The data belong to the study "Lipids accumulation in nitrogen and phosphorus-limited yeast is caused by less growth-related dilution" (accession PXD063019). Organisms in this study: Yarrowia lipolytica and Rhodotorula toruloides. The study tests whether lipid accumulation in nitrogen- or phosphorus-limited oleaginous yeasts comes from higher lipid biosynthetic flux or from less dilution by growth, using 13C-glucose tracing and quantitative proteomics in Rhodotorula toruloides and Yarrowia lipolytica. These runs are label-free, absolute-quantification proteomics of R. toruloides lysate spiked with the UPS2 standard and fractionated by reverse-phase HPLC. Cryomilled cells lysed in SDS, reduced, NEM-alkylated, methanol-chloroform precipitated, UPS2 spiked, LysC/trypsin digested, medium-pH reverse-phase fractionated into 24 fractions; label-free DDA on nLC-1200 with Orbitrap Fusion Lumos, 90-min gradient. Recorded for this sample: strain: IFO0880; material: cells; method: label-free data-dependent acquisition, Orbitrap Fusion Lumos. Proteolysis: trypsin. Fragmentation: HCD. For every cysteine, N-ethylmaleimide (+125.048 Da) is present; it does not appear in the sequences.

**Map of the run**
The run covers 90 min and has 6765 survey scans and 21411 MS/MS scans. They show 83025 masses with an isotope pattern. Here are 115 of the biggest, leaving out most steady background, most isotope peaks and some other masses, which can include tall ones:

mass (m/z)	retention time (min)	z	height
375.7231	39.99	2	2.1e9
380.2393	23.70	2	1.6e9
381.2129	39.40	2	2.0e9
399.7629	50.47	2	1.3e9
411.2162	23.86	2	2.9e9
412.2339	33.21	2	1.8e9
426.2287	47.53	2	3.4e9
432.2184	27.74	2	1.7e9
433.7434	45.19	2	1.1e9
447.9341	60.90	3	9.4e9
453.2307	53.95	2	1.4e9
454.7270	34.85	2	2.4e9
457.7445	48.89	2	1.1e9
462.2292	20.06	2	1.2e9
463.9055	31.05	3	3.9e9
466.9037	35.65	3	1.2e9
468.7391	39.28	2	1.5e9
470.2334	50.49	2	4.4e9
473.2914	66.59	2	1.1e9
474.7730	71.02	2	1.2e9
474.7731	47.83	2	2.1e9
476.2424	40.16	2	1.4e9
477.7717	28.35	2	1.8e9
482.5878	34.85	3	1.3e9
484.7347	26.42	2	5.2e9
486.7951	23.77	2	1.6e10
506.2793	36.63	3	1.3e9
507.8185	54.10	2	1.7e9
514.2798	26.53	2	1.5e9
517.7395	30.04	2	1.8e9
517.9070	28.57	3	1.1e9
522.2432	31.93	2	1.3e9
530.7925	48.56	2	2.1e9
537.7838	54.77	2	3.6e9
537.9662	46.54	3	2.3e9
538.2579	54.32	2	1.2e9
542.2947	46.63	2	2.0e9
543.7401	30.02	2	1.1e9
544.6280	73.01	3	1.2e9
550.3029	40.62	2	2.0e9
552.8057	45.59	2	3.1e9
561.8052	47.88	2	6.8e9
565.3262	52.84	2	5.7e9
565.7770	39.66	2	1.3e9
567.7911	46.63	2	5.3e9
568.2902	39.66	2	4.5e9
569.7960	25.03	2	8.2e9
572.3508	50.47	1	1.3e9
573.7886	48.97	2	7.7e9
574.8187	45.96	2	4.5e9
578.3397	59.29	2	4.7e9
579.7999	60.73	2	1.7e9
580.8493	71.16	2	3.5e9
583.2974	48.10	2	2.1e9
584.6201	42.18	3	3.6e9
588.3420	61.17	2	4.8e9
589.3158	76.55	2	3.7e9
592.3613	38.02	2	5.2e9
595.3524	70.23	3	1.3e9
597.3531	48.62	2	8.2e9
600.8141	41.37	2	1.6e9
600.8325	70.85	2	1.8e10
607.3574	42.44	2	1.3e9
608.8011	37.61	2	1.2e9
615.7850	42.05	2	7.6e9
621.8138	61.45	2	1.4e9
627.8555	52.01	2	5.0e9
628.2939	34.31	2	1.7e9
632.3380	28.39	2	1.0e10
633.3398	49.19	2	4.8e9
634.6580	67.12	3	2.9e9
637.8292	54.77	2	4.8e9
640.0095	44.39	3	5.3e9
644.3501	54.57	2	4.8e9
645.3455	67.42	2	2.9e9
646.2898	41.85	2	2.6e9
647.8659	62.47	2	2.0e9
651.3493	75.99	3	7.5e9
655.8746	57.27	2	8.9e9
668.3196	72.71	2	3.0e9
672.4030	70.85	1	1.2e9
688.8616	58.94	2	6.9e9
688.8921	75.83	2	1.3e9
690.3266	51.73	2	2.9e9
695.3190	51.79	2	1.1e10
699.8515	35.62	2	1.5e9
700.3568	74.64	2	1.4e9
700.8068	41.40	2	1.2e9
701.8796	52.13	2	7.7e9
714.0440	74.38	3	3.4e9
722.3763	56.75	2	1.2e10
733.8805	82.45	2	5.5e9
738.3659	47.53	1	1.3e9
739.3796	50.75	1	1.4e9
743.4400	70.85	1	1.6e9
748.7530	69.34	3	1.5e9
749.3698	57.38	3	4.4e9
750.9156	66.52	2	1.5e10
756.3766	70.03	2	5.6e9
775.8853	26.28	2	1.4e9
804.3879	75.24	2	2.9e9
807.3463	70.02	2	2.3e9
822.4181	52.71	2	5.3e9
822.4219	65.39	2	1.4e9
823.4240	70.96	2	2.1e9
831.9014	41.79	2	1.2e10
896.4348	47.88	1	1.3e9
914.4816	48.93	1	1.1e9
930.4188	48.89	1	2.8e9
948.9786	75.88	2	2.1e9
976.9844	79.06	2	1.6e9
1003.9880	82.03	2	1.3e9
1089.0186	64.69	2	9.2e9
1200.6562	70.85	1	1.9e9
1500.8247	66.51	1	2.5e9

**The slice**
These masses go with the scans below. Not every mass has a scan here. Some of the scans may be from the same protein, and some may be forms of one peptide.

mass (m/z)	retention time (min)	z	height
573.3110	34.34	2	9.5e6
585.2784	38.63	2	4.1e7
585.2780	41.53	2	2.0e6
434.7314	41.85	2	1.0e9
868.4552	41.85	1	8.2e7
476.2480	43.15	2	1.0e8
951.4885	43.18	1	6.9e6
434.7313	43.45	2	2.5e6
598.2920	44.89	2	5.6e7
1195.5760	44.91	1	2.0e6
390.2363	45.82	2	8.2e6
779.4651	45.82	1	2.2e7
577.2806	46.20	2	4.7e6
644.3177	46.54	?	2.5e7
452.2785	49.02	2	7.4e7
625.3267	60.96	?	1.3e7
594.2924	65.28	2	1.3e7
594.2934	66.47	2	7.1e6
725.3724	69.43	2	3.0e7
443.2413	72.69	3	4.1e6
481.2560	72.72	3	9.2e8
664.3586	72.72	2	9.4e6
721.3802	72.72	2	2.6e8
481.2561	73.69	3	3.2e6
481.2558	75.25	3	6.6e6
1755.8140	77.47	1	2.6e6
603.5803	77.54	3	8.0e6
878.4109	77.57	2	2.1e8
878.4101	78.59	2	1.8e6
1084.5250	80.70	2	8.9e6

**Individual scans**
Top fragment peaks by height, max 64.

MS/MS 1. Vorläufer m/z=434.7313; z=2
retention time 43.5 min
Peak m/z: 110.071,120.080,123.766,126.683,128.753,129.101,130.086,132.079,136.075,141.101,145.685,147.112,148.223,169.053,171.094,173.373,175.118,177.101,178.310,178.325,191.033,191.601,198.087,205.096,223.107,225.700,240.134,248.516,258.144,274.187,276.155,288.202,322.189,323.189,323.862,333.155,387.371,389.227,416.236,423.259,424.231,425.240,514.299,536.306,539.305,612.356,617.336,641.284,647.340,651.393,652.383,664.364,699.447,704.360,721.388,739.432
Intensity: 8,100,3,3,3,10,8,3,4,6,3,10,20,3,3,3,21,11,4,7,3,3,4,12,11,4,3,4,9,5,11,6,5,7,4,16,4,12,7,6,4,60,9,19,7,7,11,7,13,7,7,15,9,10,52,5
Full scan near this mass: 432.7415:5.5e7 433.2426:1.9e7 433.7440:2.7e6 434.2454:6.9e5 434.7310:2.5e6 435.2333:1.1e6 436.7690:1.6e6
Labelled peaks: imm F (120.080); y1-H2O (129.101); y1-NH3 (130.086); y1 (147.112); a2 (177.101); b2 (205.096); y2-H2O (258.144); y2 (276.155); b3 (333.155); y4 (536.306); y5-NH3 (647.340); y5 (664.364); y6-NH3 (704.360); y6 (721.388)
Best hit: FGQFIEK
Certainty: 95%
Source protein: Aminopeptidase (FGENESH: predicted gene_1.624, A0A0K3C7F8)

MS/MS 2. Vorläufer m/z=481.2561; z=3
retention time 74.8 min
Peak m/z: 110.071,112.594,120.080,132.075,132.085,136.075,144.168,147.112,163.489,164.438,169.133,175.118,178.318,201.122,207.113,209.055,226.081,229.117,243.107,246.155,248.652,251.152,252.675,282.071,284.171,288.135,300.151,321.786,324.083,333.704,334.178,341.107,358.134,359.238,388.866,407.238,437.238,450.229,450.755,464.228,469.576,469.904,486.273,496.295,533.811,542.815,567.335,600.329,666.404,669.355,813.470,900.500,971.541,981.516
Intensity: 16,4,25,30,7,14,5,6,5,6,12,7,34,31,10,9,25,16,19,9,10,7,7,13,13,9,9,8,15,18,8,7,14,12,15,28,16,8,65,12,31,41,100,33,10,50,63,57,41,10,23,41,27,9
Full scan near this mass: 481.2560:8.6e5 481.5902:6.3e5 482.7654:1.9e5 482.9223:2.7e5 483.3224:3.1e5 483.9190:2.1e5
Labelled peaks: imm H (110.071); imm F (120.080); y1 (175.118); internal DI-CO (201.122); b2-NH3 (226.081); internal DI (229.117); b2 (243.107); y2 (246.155); y4++ (248.652); y5++ (284.171); y6++ (333.704); b3-NH3 (341.107); b3 (358.134); y3 (359.238); y7++ (407.238); y8++ (450.755); y9++ (486.273); y4 (496.295); y10-H2O++ (533.811); y10++ (542.815); y5 (567.335); y11++ (600.329); y6 (666.404); y7 (813.470); y8 (900.500); y9 (971.541)
Best hit: NQDIASFVAHLAR
Certainty: 99%
Source protein: Aminopeptidase (FGENESH: predicted gene_1.624, A0A0K3C7F8)

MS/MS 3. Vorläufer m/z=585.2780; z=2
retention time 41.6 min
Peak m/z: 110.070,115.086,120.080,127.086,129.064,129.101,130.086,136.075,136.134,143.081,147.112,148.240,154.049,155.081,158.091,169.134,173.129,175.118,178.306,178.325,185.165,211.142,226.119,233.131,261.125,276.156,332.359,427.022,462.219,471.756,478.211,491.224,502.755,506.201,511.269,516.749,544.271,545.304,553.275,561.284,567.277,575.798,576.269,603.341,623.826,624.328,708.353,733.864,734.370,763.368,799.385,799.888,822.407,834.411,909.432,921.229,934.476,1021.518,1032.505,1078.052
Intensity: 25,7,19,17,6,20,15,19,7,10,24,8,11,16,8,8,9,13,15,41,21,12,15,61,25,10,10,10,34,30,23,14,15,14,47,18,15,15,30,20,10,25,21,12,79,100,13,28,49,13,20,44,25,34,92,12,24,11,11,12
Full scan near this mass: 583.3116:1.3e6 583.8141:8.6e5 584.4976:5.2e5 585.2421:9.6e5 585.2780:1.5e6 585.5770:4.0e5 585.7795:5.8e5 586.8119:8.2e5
Labelled peaks: imm F (120.080); y1-H2O (129.101); y1-NH3 (130.086); y1 (147.112); a2 (233.131); b2 (261.125); y2 (276.156); y4 (462.219); y9-H2O++ (502.755); y5-NH3 (544.271); precursor-CH4SO++ (553.275); y5 (561.284); precursor-H2O++ (576.269); y6 (708.353); y7 (822.407); y8 (909.432)
Best hit: M(ox)LSNFVGEEK
Certainty: 99%
Source protein: Aminopeptidase (FGENESH: predicted gene_1.624, A0A0K3C7F8)

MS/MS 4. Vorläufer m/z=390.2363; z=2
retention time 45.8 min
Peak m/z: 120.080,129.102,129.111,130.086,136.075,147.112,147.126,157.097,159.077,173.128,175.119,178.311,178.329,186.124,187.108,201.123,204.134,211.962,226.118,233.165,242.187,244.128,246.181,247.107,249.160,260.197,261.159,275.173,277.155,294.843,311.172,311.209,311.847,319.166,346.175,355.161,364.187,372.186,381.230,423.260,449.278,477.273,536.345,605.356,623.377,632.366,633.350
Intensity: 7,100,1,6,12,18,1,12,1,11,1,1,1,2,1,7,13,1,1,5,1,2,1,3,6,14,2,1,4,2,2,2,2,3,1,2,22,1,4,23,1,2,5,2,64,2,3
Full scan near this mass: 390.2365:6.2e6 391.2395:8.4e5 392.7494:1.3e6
Labelled peaks: a2 (129.102); y1-NH3 (130.086); imm Y (136.075); y1 (147.112); b2 (157.097); internal SI-CO (173.128); internal VS (187.108); internal SI (201.123); b3-H2O (226.118); y2-H2O (242.187); b3 (244.128); internal IY-CO (249.160); y2 (260.197); internal IY (277.155); internal SIY-H2O (346.175); internal SIY (364.187); precursor-H2O++ (381.230); y3 (423.260); internal SIYL (477.273); y4 (536.345); y5-H2O (605.356); y5 (623.377)
Best hit: GVSIYLK
Certainty: 98%
Source protein: Aminopeptidase (FGENESH: predicted gene_1.624, A0A0K3C7F8)

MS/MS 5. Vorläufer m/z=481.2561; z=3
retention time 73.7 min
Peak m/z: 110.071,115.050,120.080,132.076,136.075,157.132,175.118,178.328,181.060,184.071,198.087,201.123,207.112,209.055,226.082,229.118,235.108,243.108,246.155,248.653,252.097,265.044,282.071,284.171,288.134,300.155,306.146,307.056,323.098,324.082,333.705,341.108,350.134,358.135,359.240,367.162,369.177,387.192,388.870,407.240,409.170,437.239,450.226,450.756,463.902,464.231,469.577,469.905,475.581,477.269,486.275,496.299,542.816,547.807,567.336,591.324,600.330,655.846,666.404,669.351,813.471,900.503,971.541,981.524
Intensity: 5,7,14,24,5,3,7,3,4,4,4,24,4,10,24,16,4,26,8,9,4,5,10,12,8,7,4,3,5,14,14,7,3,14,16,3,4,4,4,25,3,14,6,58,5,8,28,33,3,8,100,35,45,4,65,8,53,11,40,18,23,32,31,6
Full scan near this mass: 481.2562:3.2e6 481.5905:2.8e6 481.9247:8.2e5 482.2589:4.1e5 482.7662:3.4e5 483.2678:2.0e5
The same precursor as scan 2. Shared peaks include that scan's y7, y7++, y8, y8++, y9, y9++, y10++ and y11++.
Labelled peaks: imm H (110.071); imm F (120.080); y1 (175.118); internal DI-CO (201.123); internal SF-CO (207.112); b2-NH3 (226.082); internal DI (229.118); internal SF (235.108); b2 (243.108); y2 (246.155); y4++ (248.653); y5++ (284.171); internal ASF-H2O (288.134); internal DIA (300.155); internal ASF (306.146); y6++ (333.705); b3-NH3 (341.108); b3 (358.135); y3 (359.240); y7++ (407.240); y8++ (450.756); precursor-NH3+++ (475.581); y9-H2O++ (477.269); y9++ (486.275); y4 (496.299); y10++ (542.816); y5 (567.336); y11-H2O++ (591.324); y11++ (600.330); y12-NH3++ (655.846); y6 (666.404); y7 (813.471); y8 (900.503); y9 (971.541)
Best hit: NQDIASFVAHLAR
Certainty: 99%
Source protein: Aminopeptidase (FGENESH: predicted gene_1.624, A0A0K3C7F8)

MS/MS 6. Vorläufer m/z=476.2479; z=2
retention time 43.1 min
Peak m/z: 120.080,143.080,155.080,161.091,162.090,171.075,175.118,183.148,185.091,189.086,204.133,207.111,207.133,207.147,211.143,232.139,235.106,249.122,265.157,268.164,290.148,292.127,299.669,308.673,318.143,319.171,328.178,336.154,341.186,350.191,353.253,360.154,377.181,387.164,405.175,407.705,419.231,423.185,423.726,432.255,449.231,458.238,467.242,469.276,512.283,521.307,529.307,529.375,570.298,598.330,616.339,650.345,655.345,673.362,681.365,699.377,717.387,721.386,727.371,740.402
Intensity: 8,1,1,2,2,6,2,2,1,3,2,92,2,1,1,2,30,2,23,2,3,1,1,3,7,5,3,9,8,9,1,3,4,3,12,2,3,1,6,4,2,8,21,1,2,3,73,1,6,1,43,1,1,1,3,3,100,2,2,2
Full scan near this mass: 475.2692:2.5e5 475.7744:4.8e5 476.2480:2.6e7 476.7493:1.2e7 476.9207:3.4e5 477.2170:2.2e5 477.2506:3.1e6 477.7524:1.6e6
Labelled peaks: imm F (120.080); internal TS-CO (161.091); internal TS-H2O (171.075); y1 (175.118); internal PL-CO (183.148); internal SP (185.091); internal TS (189.086); a2 (207.111); internal PL (211.143); y2 (232.139); b2 (235.106); internal FT (249.122); y5++ (265.157); y6-H2O++ (299.669); y6++ (308.673); b3-H2O (318.143); y3 (319.171); b3 (336.154); y7-H2O++ (350.191); b4-H2O (405.175); b4 (423.185); y8-H2O++ (423.726); y4 (432.255); precursor-H2O++ (467.242); y5-NH3 (512.283); y5 (529.307); y6-H2O (598.330); y6 (616.339); y7-H2O (699.377); y7 (717.387)
Best hit: SFTSPLSGR
Certainty: 99%
Source protein: Aminopeptidase (FGENESH: predicted gene_1.624, A0A0K3C7F8)

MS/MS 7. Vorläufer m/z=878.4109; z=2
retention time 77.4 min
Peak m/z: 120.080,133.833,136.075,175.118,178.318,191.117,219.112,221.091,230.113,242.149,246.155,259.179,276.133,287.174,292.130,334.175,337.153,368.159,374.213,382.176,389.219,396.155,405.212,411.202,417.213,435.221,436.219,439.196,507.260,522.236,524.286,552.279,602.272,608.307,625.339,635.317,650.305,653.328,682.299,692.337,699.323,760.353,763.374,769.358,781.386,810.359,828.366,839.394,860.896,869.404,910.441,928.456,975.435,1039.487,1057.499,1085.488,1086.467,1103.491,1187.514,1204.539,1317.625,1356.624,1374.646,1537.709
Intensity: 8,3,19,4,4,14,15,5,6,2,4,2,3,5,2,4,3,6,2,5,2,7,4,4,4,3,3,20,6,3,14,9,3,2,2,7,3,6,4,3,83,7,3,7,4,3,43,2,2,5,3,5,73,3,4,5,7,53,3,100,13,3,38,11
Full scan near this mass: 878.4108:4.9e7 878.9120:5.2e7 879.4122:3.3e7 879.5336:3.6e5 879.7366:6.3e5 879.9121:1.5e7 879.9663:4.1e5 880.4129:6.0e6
Labelled peaks: imm F (120.080); imm Y (136.075); y1 (175.118); a2 (191.117); b2 (219.112); internal YG (221.091); internal TQ (230.113); y2 (246.155); internal QF (276.133); internal YGL (334.175); internal FYG (368.159); y3 (374.213); b3 (382.176); a4 (411.202); internal YGLT (435.221); b4 (439.196); a5 (524.286); b5 (552.279); y4 (602.272); b6-H2O (635.317); y10-H2O++ (650.305); b6 (653.328); y5-NH3 (682.299); y5 (699.323); y12-H2O++ (760.353); b7-H2O (763.374); y12++ (769.358); b7 (781.386); y6-H2O (810.359); y6 (828.366); precursor-H2O++ (869.404); b8-H2O (910.441); b8 (928.456); y7 (975.435); b9-H2O (1039.487); b9 (1057.499); y8-H2O (1085.488); y8-NH3 (1086.467); y8 (1103.491); y9-NH3 (1187.514); y9 (1204.539); y10 (1317.625); y11-H2O (1356.624); y11 (1374.646); y12 (1537.709)
Best hit: AFYGLTQFEPCQAR
Certainty: 99%
Source protein: Aminopeptidase (FGENESH: predicted gene_1.624, A0A0K3C7F8)

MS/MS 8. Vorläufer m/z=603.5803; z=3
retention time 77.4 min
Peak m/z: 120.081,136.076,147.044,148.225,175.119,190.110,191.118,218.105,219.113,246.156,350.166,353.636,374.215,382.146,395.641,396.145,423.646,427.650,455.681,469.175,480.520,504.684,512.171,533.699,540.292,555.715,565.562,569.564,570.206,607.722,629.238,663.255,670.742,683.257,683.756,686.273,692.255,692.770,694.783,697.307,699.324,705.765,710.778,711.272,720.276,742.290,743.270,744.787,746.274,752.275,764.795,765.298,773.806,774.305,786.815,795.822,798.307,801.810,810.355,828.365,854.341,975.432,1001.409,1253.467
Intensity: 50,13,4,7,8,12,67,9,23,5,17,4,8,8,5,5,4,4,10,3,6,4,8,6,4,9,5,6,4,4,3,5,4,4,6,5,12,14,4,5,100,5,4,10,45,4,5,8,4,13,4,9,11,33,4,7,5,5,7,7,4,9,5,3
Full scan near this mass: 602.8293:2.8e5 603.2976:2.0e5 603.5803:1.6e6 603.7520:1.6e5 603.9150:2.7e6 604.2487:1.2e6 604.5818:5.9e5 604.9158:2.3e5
Labelled peaks: -
Best hit: no peptide assigned

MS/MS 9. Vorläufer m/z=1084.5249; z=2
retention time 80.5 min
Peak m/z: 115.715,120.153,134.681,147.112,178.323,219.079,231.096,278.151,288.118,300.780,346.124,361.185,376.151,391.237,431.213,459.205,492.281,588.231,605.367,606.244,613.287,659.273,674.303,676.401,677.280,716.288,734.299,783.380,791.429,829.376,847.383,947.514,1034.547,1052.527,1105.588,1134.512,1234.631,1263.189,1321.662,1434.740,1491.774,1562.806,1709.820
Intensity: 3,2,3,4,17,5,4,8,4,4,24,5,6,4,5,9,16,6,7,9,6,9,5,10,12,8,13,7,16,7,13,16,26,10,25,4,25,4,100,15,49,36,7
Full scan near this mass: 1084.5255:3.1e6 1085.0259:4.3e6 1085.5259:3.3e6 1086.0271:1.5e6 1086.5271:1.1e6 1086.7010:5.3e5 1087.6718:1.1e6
Labelled peaks: y1 (147.112); internal M(ox)A (219.079); b2 (231.096); y2 (278.151); internal SEA (288.118); b3 (346.124); internal DLM(ox) (376.151); y3 (391.237); a4 (431.213); b4 (459.205); y4 (492.281); b5-H2O (588.231); y5 (605.367); b5 (606.244); b6-H2O (659.273); y6 (676.401); b6 (677.280); b7-H2O (716.288); b7 (734.299); b8-CH4SO (783.380); y7 (791.429); b8-H2O (829.376); b8 (847.383); y9 (947.514); y10 (1034.547); precursor-CH4SO++ (1052.527); y11 (1105.588); b11 (1134.512); y12 (1234.631); y13 (1321.662); y14 (1434.740); y15 (1491.774); y16 (1562.806); y17 (1709.820)
Best hit: TEDLM(ox)AGISEASGVDALTLMK
Certainty: 99%
Source protein: Aminopeptidase (FGENESH: predicted gene_1.624, A0A0K3C7F8)

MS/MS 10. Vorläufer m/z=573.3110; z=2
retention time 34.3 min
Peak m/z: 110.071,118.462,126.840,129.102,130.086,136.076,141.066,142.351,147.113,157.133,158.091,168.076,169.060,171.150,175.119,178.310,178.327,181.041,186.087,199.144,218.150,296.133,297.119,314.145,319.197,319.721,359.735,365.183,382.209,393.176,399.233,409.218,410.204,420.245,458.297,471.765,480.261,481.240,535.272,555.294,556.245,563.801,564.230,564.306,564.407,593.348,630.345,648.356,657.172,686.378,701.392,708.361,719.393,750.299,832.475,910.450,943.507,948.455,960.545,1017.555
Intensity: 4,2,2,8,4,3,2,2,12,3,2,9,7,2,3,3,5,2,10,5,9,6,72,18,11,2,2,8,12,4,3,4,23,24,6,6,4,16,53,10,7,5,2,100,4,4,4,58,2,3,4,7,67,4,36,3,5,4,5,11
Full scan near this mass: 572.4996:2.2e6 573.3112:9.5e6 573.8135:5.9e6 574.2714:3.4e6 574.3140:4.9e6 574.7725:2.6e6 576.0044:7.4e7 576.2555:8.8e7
Labelled peaks: y1-H2O (129.102); y1-NH3 (130.086); y1 (147.113); a2 (158.091); b2-H2O (168.076); b2-NH3 (169.060); b2 (186.087); y2 (218.150); b3-H2O (296.133); b3-NH3 (297.119); b3 (314.145); y3 (319.197); b4-H2O (409.218); b4-NH3 (410.204); y4 (420.245); y9-H2O++ (471.765); b5-H2O (480.261); b5-NH3 (481.240); y5 (535.272); precursor-H2O++ (564.306); y6-H2O (630.345); y6 (648.356); b7-H2O (708.361); y7 (719.393); y8 (832.475); y9-NH3 (943.507); y10 (1017.555)
Best hit: QGQLALDTTAK
Certainty: 99%
Source protein: Aminopeptidase (FGENESH: predicted gene_1.624, A0A0K3C7F8)

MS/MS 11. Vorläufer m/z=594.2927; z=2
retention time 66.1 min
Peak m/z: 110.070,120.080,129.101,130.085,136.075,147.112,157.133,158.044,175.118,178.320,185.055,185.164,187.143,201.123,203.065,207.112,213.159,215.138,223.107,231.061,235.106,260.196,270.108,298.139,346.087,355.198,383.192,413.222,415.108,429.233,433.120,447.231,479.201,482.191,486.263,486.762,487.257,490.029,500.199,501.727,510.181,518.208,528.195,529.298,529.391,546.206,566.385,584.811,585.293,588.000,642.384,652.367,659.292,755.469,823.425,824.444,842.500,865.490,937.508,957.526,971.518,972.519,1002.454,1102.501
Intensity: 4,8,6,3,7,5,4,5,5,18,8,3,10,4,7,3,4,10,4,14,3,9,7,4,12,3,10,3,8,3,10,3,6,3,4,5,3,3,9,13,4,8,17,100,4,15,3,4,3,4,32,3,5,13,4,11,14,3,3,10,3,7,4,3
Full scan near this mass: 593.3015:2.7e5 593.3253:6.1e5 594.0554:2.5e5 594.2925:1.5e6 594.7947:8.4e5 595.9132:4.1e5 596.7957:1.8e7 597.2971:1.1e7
Labelled peaks: y1-H2O (129.101); y1-NH3 (130.085); y1 (147.112); internal SL (201.123); a2 (203.065); b2 (231.061); y2 (260.196); internal PGD (270.108); b3 (346.087); internal IPGD (383.192); b4-H2O (415.108); internal DSLI (429.233); b4 (433.120); a5 (518.208); b5-H2O (528.195); y5 (529.298); b5 (546.206); precursor-H2O++ (585.293); y6 (642.384); b6 (659.292); y7 (755.469); y8 (842.500); y9 (957.526)
Best hit: N(deam)DDSLIPGDLK
Certainty: 99%
Source protein: Aminopeptidase (FGENESH: predicted gene_1.624, A0A0K3C7F8)

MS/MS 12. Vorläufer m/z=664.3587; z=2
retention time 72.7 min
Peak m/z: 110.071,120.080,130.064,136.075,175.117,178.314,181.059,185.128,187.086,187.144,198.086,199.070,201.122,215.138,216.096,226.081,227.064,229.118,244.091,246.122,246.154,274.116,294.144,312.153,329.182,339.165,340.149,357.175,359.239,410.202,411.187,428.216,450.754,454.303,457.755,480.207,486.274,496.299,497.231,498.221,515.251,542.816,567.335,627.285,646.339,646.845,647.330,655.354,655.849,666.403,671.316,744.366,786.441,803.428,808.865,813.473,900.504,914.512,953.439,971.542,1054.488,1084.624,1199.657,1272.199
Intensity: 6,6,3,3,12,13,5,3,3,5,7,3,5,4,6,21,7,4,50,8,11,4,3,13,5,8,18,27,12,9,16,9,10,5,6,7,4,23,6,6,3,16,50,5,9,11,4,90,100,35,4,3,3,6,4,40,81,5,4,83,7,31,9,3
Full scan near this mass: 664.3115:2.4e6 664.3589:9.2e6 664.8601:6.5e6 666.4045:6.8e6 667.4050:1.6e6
Against scan 2, this peptide measures about 114.04 Da lighter. The peaks in common include that scan's y5, y6, y7, y8, y8++, y9, y9++ and y10++. Shifted by that mass: that scan's b3 to 244.091 (b2 here).
Labelled peaks: imm H (110.071); imm F (120.080); y1 (175.117); internal IA (185.128); internal DI-CO (201.122); a2 (216.096); b2-H2O (226.081); b2-NH3 (227.064); internal DI (229.118); b2 (244.091); y2 (246.154); a3 (329.182); b3-H2O (339.165); b3-NH3 (340.149); b3 (357.175); y3 (359.239); b4-H2O (410.202); b4-NH3 (411.187); b4 (428.216); y8++ (450.754); y9++ (486.274); y4 (496.299); b5-H2O (497.231); b5-NH3 (498.221); b5 (515.251); y10++ (542.816); y5 (567.335); precursor-H2O++ (655.354); precursor-NH3++ (655.849); y6 (666.403); y7 (813.473); y8 (900.504); y9 (971.542); y10 (1084.624); y11 (1199.657)
Best hit: QDIASFVAHLAR
Certainty: 99%
Source protein: Aminopeptidase (FGENESH: predicted gene_1.624, A0A0K3C7F8)

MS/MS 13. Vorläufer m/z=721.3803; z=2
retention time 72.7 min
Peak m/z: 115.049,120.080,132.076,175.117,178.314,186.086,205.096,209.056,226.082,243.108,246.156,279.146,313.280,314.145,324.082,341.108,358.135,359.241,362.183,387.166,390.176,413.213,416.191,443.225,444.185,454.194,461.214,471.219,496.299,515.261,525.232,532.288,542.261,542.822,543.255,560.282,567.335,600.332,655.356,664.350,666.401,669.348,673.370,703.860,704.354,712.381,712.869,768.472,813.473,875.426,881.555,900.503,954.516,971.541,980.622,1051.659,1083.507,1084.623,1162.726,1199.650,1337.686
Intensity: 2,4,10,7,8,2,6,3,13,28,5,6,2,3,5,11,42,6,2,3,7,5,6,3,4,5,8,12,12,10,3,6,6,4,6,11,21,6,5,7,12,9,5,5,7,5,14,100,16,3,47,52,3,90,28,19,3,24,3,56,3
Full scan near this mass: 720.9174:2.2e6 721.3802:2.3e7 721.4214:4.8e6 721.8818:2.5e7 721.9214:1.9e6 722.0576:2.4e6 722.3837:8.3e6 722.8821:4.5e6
Same neutral mass as scan 2, at another charge, but 2 min earlier. Shared peaks include that scan's y4, y5, y6, y7, y8, y9, y10++ and y11++.
Labelled peaks: imm F (120.080); y1 (175.117); b2-NH3 (226.082); b2 (243.108); y2 (246.156); b3-NH3 (341.108); b3 (358.135); y3 (359.241); a4 (443.225); b4-NH3 (454.194); b4 (471.219); y4 (496.299); b5-NH3 (525.232); b5 (542.261); y10++ (542.822); y5 (567.335); y11++ (600.332); y12-H2O++ (655.356); y12++ (664.350); y6 (666.401); precursor-H2O++ (712.381); precursor-NH3++ (712.869); y7 (813.473); b8 (875.426); y8 (900.503); y9-NH3 (954.516); y9 (971.541); b10 (1083.507); y10 (1084.623); y11 (1199.650)
Best hit: NQDIASFVAHLAR
Certainty: 99%
Source protein: Aminopeptidase (FGENESH: predicted gene_1.624, A0A0K3C7F8)
Further peaks fit a co-eluting peptide: FGGQAVIPGNILVR [z=2] - b2 (205.096); b4 (390.176); b5 (461.214); b6 (560.282); b7 (673.370); y7 (768.472); y8 (881.555); y9 (980.622); y10 (1051.659)

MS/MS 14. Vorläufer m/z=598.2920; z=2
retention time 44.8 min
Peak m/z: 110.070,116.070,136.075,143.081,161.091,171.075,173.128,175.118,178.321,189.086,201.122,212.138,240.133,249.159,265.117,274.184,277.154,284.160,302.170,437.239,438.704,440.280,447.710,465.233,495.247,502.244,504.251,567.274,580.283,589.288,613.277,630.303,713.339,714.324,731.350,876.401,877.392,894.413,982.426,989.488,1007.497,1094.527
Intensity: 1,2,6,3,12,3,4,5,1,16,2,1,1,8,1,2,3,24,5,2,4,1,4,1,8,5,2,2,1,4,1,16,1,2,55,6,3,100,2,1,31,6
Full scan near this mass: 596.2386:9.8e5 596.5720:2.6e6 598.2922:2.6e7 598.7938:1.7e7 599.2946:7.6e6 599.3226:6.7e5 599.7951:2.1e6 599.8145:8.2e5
Labelled peaks: imm Y (136.075); a2 (161.091); b2-H2O (171.075); internal SI-CO (173.128); y1 (175.118); b2 (189.086); internal SI (201.122); internal IY-CO (249.159); internal YT (265.117); y2 (274.184); internal IY (277.154); b3-H2O (284.160); b3 (302.170); a4 (437.239); y6-H2O++ (438.704); y6++ (447.710); b4 (465.233); y7-H2O++ (495.247); y3 (502.244); y7++ (504.251); precursor-H2O++ (589.288); y4-NH3 (613.277); y4 (630.303); y5-H2O (713.339); y5-NH3 (714.324); y5 (731.350); y6-H2O (876.401); y6-NH3 (877.392); y6 (894.413); y7-H2O (989.488); y7 (1007.497); y8 (1094.527)
Best hit: TSIYTQCVR
Certainty: 99%
Source protein: Aminopeptidase (FGENESH: predicted gene_1.624, A0A0K3C7F8)

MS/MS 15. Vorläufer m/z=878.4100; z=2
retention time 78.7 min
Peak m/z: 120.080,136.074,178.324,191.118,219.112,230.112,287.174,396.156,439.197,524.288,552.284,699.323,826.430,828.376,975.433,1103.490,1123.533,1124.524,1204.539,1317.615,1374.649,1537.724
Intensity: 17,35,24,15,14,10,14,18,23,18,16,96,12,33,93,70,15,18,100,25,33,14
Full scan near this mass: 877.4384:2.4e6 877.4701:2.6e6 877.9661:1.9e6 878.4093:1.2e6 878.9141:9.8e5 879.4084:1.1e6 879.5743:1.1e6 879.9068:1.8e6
The same precursor as scan 7. The peaks in common include scan 7's y5, y6, y7, y8, y9, y10, y11 and y12.
Labelled peaks: imm F (120.080); imm Y (136.074); a2 (191.118); b2 (219.112); internal TQ (230.112); b4 (439.197); a5 (524.288); b5 (552.284); y5 (699.323); y6 (828.376); y7 (975.433); y8 (1103.490); y9 (1204.539); y10 (1317.615); y11 (1374.649); y12 (1537.724)
Best hit: AFYGLTQFEPCQAR
Certainty: 99%
Source protein: Aminopeptidase (FGENESH: predicted gene_1.624, A0A0K3C7F8)

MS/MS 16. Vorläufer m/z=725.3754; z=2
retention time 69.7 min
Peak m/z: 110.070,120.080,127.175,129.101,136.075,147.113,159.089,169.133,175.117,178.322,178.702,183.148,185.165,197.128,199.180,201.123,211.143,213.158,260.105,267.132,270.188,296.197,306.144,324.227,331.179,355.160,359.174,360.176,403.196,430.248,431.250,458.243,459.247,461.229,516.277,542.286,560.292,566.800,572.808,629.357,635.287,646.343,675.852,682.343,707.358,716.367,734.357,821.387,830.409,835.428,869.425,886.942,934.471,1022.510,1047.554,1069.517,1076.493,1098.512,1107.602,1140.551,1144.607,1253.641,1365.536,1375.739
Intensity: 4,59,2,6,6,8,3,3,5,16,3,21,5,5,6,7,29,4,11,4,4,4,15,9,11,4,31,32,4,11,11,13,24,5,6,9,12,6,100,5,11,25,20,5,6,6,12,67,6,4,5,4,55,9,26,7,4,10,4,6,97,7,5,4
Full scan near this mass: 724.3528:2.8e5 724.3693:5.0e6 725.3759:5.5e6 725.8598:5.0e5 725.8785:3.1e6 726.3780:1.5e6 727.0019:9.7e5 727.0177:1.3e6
Labelled peaks: imm F (120.080); y1-H2O (129.101); y1 (147.113); internal PL-CO (183.148); internal IS (201.123); internal PL (211.143); b3 (306.144); internal PLI (324.227); y3-NH3 (360.176); b4 (403.196); b5 (516.277); y10++ (572.808); b6 (629.357); y5 (635.287); y11++ (646.343); precursor-H2O++ (716.367); y6 (734.357); y7 (821.387); y8 (934.471); y9 (1047.554); y10 (1144.607)
Best hit: TGFPLISVEETEK
Certainty: 99%
Source protein: Aminopeptidase (FGENESH: predicted gene_1.624, A0A0K3C7F8)

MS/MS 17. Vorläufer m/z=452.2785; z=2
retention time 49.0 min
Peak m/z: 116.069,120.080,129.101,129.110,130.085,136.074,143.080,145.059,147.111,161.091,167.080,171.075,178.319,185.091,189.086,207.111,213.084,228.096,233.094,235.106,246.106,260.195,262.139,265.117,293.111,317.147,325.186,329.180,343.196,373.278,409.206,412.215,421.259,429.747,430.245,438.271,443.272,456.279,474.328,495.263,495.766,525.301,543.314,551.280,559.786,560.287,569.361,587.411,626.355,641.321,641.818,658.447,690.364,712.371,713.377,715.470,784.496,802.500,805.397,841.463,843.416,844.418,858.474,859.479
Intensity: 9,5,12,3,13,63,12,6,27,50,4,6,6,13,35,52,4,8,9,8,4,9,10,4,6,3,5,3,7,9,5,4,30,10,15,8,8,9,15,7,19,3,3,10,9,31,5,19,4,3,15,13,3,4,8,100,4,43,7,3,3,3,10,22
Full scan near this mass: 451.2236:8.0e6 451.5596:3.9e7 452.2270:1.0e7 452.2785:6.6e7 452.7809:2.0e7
Labelled peaks: y1-H2O (129.101); y1-NH3 (130.085); internal SG (145.059); y1 (147.111); a2 (161.091); b2-H2O (171.075); b2 (189.086); b3-H2O (228.096); b3 (246.106); y2 (260.195); b4 (317.147); internal SGAL (329.180); internal GALT (343.196); y3 (373.278); b5-H2O (412.215); precursor-H2O++ (443.272); y4 (474.328); y5 (587.411); b7-H2O (626.355); y6 (658.447); y7 (715.470); y8-H2O (784.496); y8 (802.500)
Best hit: TSGALTLIK
Certainty: 99%
Source protein: Aminopeptidase (FGENESH: predicted gene_1.624, A0A0K3C7F8)

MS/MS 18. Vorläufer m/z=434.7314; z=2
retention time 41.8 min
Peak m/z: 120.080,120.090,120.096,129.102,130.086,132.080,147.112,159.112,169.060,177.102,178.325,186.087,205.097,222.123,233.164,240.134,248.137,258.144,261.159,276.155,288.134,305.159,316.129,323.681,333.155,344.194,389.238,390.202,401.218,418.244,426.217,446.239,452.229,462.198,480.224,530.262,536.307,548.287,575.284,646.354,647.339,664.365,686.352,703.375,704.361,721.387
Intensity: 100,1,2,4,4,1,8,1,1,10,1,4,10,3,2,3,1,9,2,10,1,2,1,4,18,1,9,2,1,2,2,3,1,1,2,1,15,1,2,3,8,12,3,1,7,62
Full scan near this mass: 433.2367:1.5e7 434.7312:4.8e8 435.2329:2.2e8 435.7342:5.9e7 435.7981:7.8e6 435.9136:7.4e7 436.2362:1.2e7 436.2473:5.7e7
The same precursor as scan 1, but 2 min earlier. Shared peaks include that scan's b2, b3, y1, y2, y4, y5 and y6.
Labelled peaks: imm F (120.080); y1-H2O (129.102); y1-NH3 (130.086); y1 (147.112); a2 (177.102); internal GQ (186.087); b2 (205.097); internal FI-CO (233.164); y2-H2O (258.144); internal FI (261.159); y2 (276.155); a3 (305.159); b3-NH3 (316.129); y5-H2O++ (323.681); b3 (333.155); y3 (389.238); internal FIE (390.202); precursor-NH3++ (426.217); internal GQFI (446.239); a4 (452.229); b4 (480.224); y4 (536.307); y5-H2O (646.354); y5-NH3 (647.339); y5 (664.365); y6-H2O (703.375); y6-NH3 (704.361); y6 (721.387)
Best hit: FGQFIEK
Certainty: 99%
Source protein: Aminopeptidase (FGENESH: predicted gene_1.624, A0A0K3C7F8)

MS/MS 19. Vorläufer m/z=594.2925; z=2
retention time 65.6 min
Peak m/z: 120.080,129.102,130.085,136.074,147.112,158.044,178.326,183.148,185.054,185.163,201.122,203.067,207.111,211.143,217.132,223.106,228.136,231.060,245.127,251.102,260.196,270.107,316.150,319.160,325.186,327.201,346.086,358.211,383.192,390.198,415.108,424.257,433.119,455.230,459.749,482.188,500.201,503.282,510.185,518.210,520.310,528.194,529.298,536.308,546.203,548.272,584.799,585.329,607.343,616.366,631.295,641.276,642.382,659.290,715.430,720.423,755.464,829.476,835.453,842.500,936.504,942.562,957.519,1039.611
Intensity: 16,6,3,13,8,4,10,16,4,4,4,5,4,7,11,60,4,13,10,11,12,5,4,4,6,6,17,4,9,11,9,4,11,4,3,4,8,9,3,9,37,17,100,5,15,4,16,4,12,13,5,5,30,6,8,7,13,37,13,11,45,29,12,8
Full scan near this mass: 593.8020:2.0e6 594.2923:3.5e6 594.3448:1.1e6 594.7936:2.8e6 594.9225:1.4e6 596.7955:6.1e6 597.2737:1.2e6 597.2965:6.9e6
The same precursor as scan 11. The peaks in common include that scan's b6, y1, y2, y5, y6, y7, y8 and y9.
Labelled peaks: y1-H2O (129.102); y1-NH3 (130.085); y1 (147.112); a2 (203.067); b2 (231.060); y2 (260.196); internal PGD (270.107); internal DSL (316.150); b3 (346.086); internal IPGD (383.192); b4-H2O (415.108); b4 (433.119); a5 (518.210); b5-H2O (528.194); y5 (529.298); b5 (546.203); a6 (631.295); b6-H2O (641.276); y6 (642.382); b6 (659.290); y7 (755.464); y8 (842.500); y9 (957.519)
Best hit: N(deam)DDSLIPGDLK
Certainty: 99%
Source protein: Aminopeptidase (FGENESH: predicted gene_1.624, A0A0K3C7F8)

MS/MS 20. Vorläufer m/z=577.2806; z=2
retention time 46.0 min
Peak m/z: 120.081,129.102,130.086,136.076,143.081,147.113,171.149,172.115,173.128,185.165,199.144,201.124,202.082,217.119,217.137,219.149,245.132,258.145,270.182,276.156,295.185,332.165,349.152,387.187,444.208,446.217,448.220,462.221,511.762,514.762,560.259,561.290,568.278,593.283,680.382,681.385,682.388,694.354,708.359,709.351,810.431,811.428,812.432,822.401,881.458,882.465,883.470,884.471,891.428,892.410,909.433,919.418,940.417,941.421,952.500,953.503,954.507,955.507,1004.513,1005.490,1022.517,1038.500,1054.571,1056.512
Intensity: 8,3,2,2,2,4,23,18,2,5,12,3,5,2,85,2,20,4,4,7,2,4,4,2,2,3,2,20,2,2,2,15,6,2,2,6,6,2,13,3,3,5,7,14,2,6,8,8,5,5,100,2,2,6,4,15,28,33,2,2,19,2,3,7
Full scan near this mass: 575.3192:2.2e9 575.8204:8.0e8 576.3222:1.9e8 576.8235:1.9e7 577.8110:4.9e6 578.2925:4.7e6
Relative to scan 3, this peptide measures about 15.99 Da lighter. Recurring here: that scan's y1, y2, y4, y5, y6, y7 and y8. Moved by the same mass: scan 3's b2 to 245.132.
Labelled peaks: imm F (120.081); y1-H2O (129.102); y1-NH3 (130.086); y1 (147.113); internal LS-CO (173.128); internal LS (201.124); internal SN (202.082); a2 (217.137); b2 (245.132); y2-H2O (258.145); y2 (276.156); b3 (332.165); internal SNF (349.152); y3-H2O (387.187); y4-H2O (444.208); y8-H2O++ (446.217); internal SNFV (448.220); y4 (462.221); y9++ (511.762); y5 (561.290); precursor-H2O++ (568.278); y6 (708.359); y7 (822.401); y8-H2O (891.428); y8-NH3 (892.410); y8 (909.433); y9-H2O (1004.513); y9-NH3 (1005.490); y9 (1022.517)
Best hit: MLSNFVGEEK
Certainty: 99%
Source protein: Aminopeptidase (FGENESH: predicted gene_1.624, A0A0K3C7F8)

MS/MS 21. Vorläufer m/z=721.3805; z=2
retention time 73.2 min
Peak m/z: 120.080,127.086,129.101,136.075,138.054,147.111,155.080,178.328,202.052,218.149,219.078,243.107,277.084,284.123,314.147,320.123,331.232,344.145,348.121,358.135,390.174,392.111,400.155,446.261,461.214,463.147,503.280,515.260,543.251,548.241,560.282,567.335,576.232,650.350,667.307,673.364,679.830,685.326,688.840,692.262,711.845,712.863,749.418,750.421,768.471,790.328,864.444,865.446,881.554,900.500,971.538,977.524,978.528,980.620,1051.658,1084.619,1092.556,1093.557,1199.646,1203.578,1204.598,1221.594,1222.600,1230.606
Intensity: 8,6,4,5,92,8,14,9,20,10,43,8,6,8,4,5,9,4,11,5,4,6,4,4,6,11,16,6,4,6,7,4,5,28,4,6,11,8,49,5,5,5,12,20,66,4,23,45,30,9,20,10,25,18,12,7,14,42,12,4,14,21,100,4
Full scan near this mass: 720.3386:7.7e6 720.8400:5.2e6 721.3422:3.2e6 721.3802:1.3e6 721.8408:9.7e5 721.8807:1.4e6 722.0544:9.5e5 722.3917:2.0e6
The same neutral mass as scan 2, at another charge, but 2 min earlier. Recurring here: that scan's b2, b3, y5, y8 and y9.
Labelled peaks: imm F (120.080); b2 (243.107); b3 (358.135); y5 (567.335); precursor-NH3++ (712.863); y8 (900.500); y9 (971.538); y10 (1084.619); y11 (1199.646)
Best hit: NQDIASFVAHLAR
Certainty: 90%
Source protein: Aminopeptidase (FGENESH: predicted gene_1.624, A0A0K3C7F8)
Further peaks fit a co-eluting peptide: AM(ox)EDLDVFGDLAK [z=2] - y1 (147.111); y2 (218.149); b2 (219.078); y3 (331.232); b3 (348.121); y4 (446.261); b4 (463.147); y5 (503.280); b5 (576.232); y6 (650.350); y7 (749.418); b7 (790.328); y8 (864.444); y9 (977.524); y10 (1092.556); y11 (1221.594)

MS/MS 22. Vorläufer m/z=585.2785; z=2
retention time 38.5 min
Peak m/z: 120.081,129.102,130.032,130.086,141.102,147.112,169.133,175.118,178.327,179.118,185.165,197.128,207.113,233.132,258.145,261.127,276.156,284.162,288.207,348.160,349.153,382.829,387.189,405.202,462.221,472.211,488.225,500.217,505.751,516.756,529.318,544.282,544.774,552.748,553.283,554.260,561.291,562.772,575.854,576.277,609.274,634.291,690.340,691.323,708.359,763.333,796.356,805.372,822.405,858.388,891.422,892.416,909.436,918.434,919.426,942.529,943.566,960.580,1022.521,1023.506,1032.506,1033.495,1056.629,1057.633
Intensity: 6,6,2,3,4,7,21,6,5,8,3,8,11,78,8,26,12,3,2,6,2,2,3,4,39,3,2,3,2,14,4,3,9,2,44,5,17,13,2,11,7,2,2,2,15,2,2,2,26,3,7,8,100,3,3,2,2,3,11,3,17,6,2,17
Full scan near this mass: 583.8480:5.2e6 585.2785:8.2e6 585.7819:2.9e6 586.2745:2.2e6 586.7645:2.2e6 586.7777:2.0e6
Same precursor as scan 3, but 3 min earlier. Recurring here: that scan's b2, y1, y2, y4, y5, y6, y7 and y8.
Labelled peaks: imm F (120.081); y1-H2O (129.102); y1-NH3 (130.086); y1 (147.112); b2-CH4SO (197.128); a2 (233.132); y2-H2O (258.145); b2 (261.127); y2 (276.156); b3-CH4SO (284.162); b3 (348.160); internal SNF (349.153); y3-H2O (387.189); y3 (405.202); y4 (462.221); precursor-CH4SO++ (553.283); y5 (561.291); precursor-H2O++ (576.277); b5 (609.274); y6 (708.359); y7-NH3 (805.372); y7 (822.405); y8-H2O (891.422); y8-NH3 (892.416); y8 (909.436); y9 (1022.521)
Best hit: M(ox)LSNFVGEEK
Certainty: 99%
Source protein: Aminopeptidase (FGENESH: predicted gene_1.624, A0A0K3C7F8)

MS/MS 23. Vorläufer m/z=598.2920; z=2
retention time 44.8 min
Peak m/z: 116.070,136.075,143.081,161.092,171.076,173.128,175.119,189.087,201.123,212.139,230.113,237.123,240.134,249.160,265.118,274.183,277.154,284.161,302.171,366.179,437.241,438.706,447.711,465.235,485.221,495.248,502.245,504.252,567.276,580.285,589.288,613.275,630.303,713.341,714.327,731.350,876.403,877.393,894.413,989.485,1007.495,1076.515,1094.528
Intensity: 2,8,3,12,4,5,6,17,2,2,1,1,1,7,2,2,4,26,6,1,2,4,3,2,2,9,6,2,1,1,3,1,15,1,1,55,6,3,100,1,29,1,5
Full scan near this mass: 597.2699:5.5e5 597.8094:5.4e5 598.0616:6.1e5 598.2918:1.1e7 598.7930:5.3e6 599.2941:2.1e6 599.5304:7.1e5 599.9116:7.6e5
The same precursor as scan 14 and at about the same time. The peaks in common include that scan's y3, y4, y5, y6, y6++, y7, y7++ and y8.
Labelled peaks: imm Y (136.075); a2 (161.092); b2-H2O (171.076); internal SI-CO (173.128); y1 (175.119); b2 (189.087); internal SI (201.123); internal TQ (230.113); internal YT-CO (237.123); internal IY-CO (249.160); internal YT (265.118); internal IY (277.154); b3-H2O (284.161); b3 (302.171); y5++ (366.179); a4 (437.241); y6-H2O++ (438.706); y6++ (447.711); b4 (465.235); y3-NH3 (485.221); y7-H2O++ (495.248); y3 (502.245); y7++ (504.252); precursor-H2O++ (589.288); y4-NH3 (613.275); y4 (630.303); y5-H2O (713.341); y5-NH3 (714.327); y5 (731.350); y6-H2O (876.403); y6-NH3 (877.393); y6 (894.413); y7-H2O (989.485); y7 (1007.495); y8-H2O (1076.515); y8 (1094.528)
Best hit: TSIYTQCVR
Certainty: 99%
Source protein: Aminopeptidase (FGENESH: predicted gene_1.624, A0A0K3C7F8)

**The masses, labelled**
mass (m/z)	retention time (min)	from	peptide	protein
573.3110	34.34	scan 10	QGQLALDTTAK	Aminopeptidase (A0A0K3C7F8)
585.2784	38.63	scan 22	M(ox)LSNFVGEEK	Aminopeptidase (A0A0K3C7F8)
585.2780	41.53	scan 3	M(ox)LSNFVGEEK	Aminopeptidase (A0A0K3C7F8)
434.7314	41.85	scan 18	FGQFIEK	Aminopeptidase (A0A0K3C7F8)
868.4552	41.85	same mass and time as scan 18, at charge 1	FGQFIEK	Aminopeptidase (A0A0K3C7F8)
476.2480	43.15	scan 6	SFTSPLSGR	Aminopeptidase (A0A0K3C7F8)
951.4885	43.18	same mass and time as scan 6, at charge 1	SFTSPLSGR	Aminopeptidase (A0A0K3C7F8)
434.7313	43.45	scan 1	FGQFIEK	Aminopeptidase (A0A0K3C7F8)
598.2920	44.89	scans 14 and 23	TSIYTQCVR	Aminopeptidase (A0A0K3C7F8)
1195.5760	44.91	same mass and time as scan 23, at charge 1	TSIYTQCVR	Aminopeptidase (A0A0K3C7F8)
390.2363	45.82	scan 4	GVSIYLK	Aminopeptidase (A0A0K3C7F8)
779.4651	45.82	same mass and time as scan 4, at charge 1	GVSIYLK	Aminopeptidase (A0A0K3C7F8)
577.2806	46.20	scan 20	MLSNFVGEEK	Aminopeptidase (A0A0K3C7F8)
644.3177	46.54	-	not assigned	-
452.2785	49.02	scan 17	TSGALTLIK	Aminopeptidase (A0A0K3C7F8)
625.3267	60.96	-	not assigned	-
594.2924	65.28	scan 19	N(deam)DDSLIPGDLK	Aminopeptidase (A0A0K3C7F8)
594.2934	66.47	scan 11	N(deam)DDSLIPGDLK	Aminopeptidase (A0A0K3C7F8)
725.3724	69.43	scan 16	TGFPLISVEETEK	Aminopeptidase (A0A0K3C7F8)
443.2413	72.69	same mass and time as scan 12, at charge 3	QDIASFVAHLAR	Aminopeptidase (A0A0K3C7F8)
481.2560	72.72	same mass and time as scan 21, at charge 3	NQDIASFVAHLAR	Aminopeptidase (A0A0K3C7F8)
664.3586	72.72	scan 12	QDIASFVAHLAR	Aminopeptidase (A0A0K3C7F8)
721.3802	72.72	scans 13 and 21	NQDIASFVAHLAR	Aminopeptidase (A0A0K3C7F8)
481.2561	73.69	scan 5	NQDIASFVAHLAR	Aminopeptidase (A0A0K3C7F8)
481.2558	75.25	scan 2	NQDIASFVAHLAR	Aminopeptidase (A0A0K3C7F8)
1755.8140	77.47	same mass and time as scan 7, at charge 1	AFYGLTQFEPCQAR	Aminopeptidase (A0A0K3C7F8)
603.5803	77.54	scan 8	not assigned	-
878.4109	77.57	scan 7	AFYGLTQFEPCQAR	Aminopeptidase (A0A0K3C7F8)
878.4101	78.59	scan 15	AFYGLTQFEPCQAR	Aminopeptidase (A0A0K3C7F8)
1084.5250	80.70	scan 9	TEDLM(ox)AGISEASGVDALTLMK	Aminopeptidase (A0A0K3C7F8)

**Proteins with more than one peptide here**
- Scans 1, 2, 3, 4, 5, 6, 7, 9, 10, 11, 12, 13, 14, 15, 16, 17, 18, 19, 20, 21, 22 and 23: 13 peptides of Aminopeptidase (FGENESH: predicted gene_1.624, A0A0K3C7F8). These scans cover residues 137-150, 270-278, 293-303, 464-473, 477-483, 492-512, 518-530, 652-660, 750-776 and 829-841 of its 938 residues.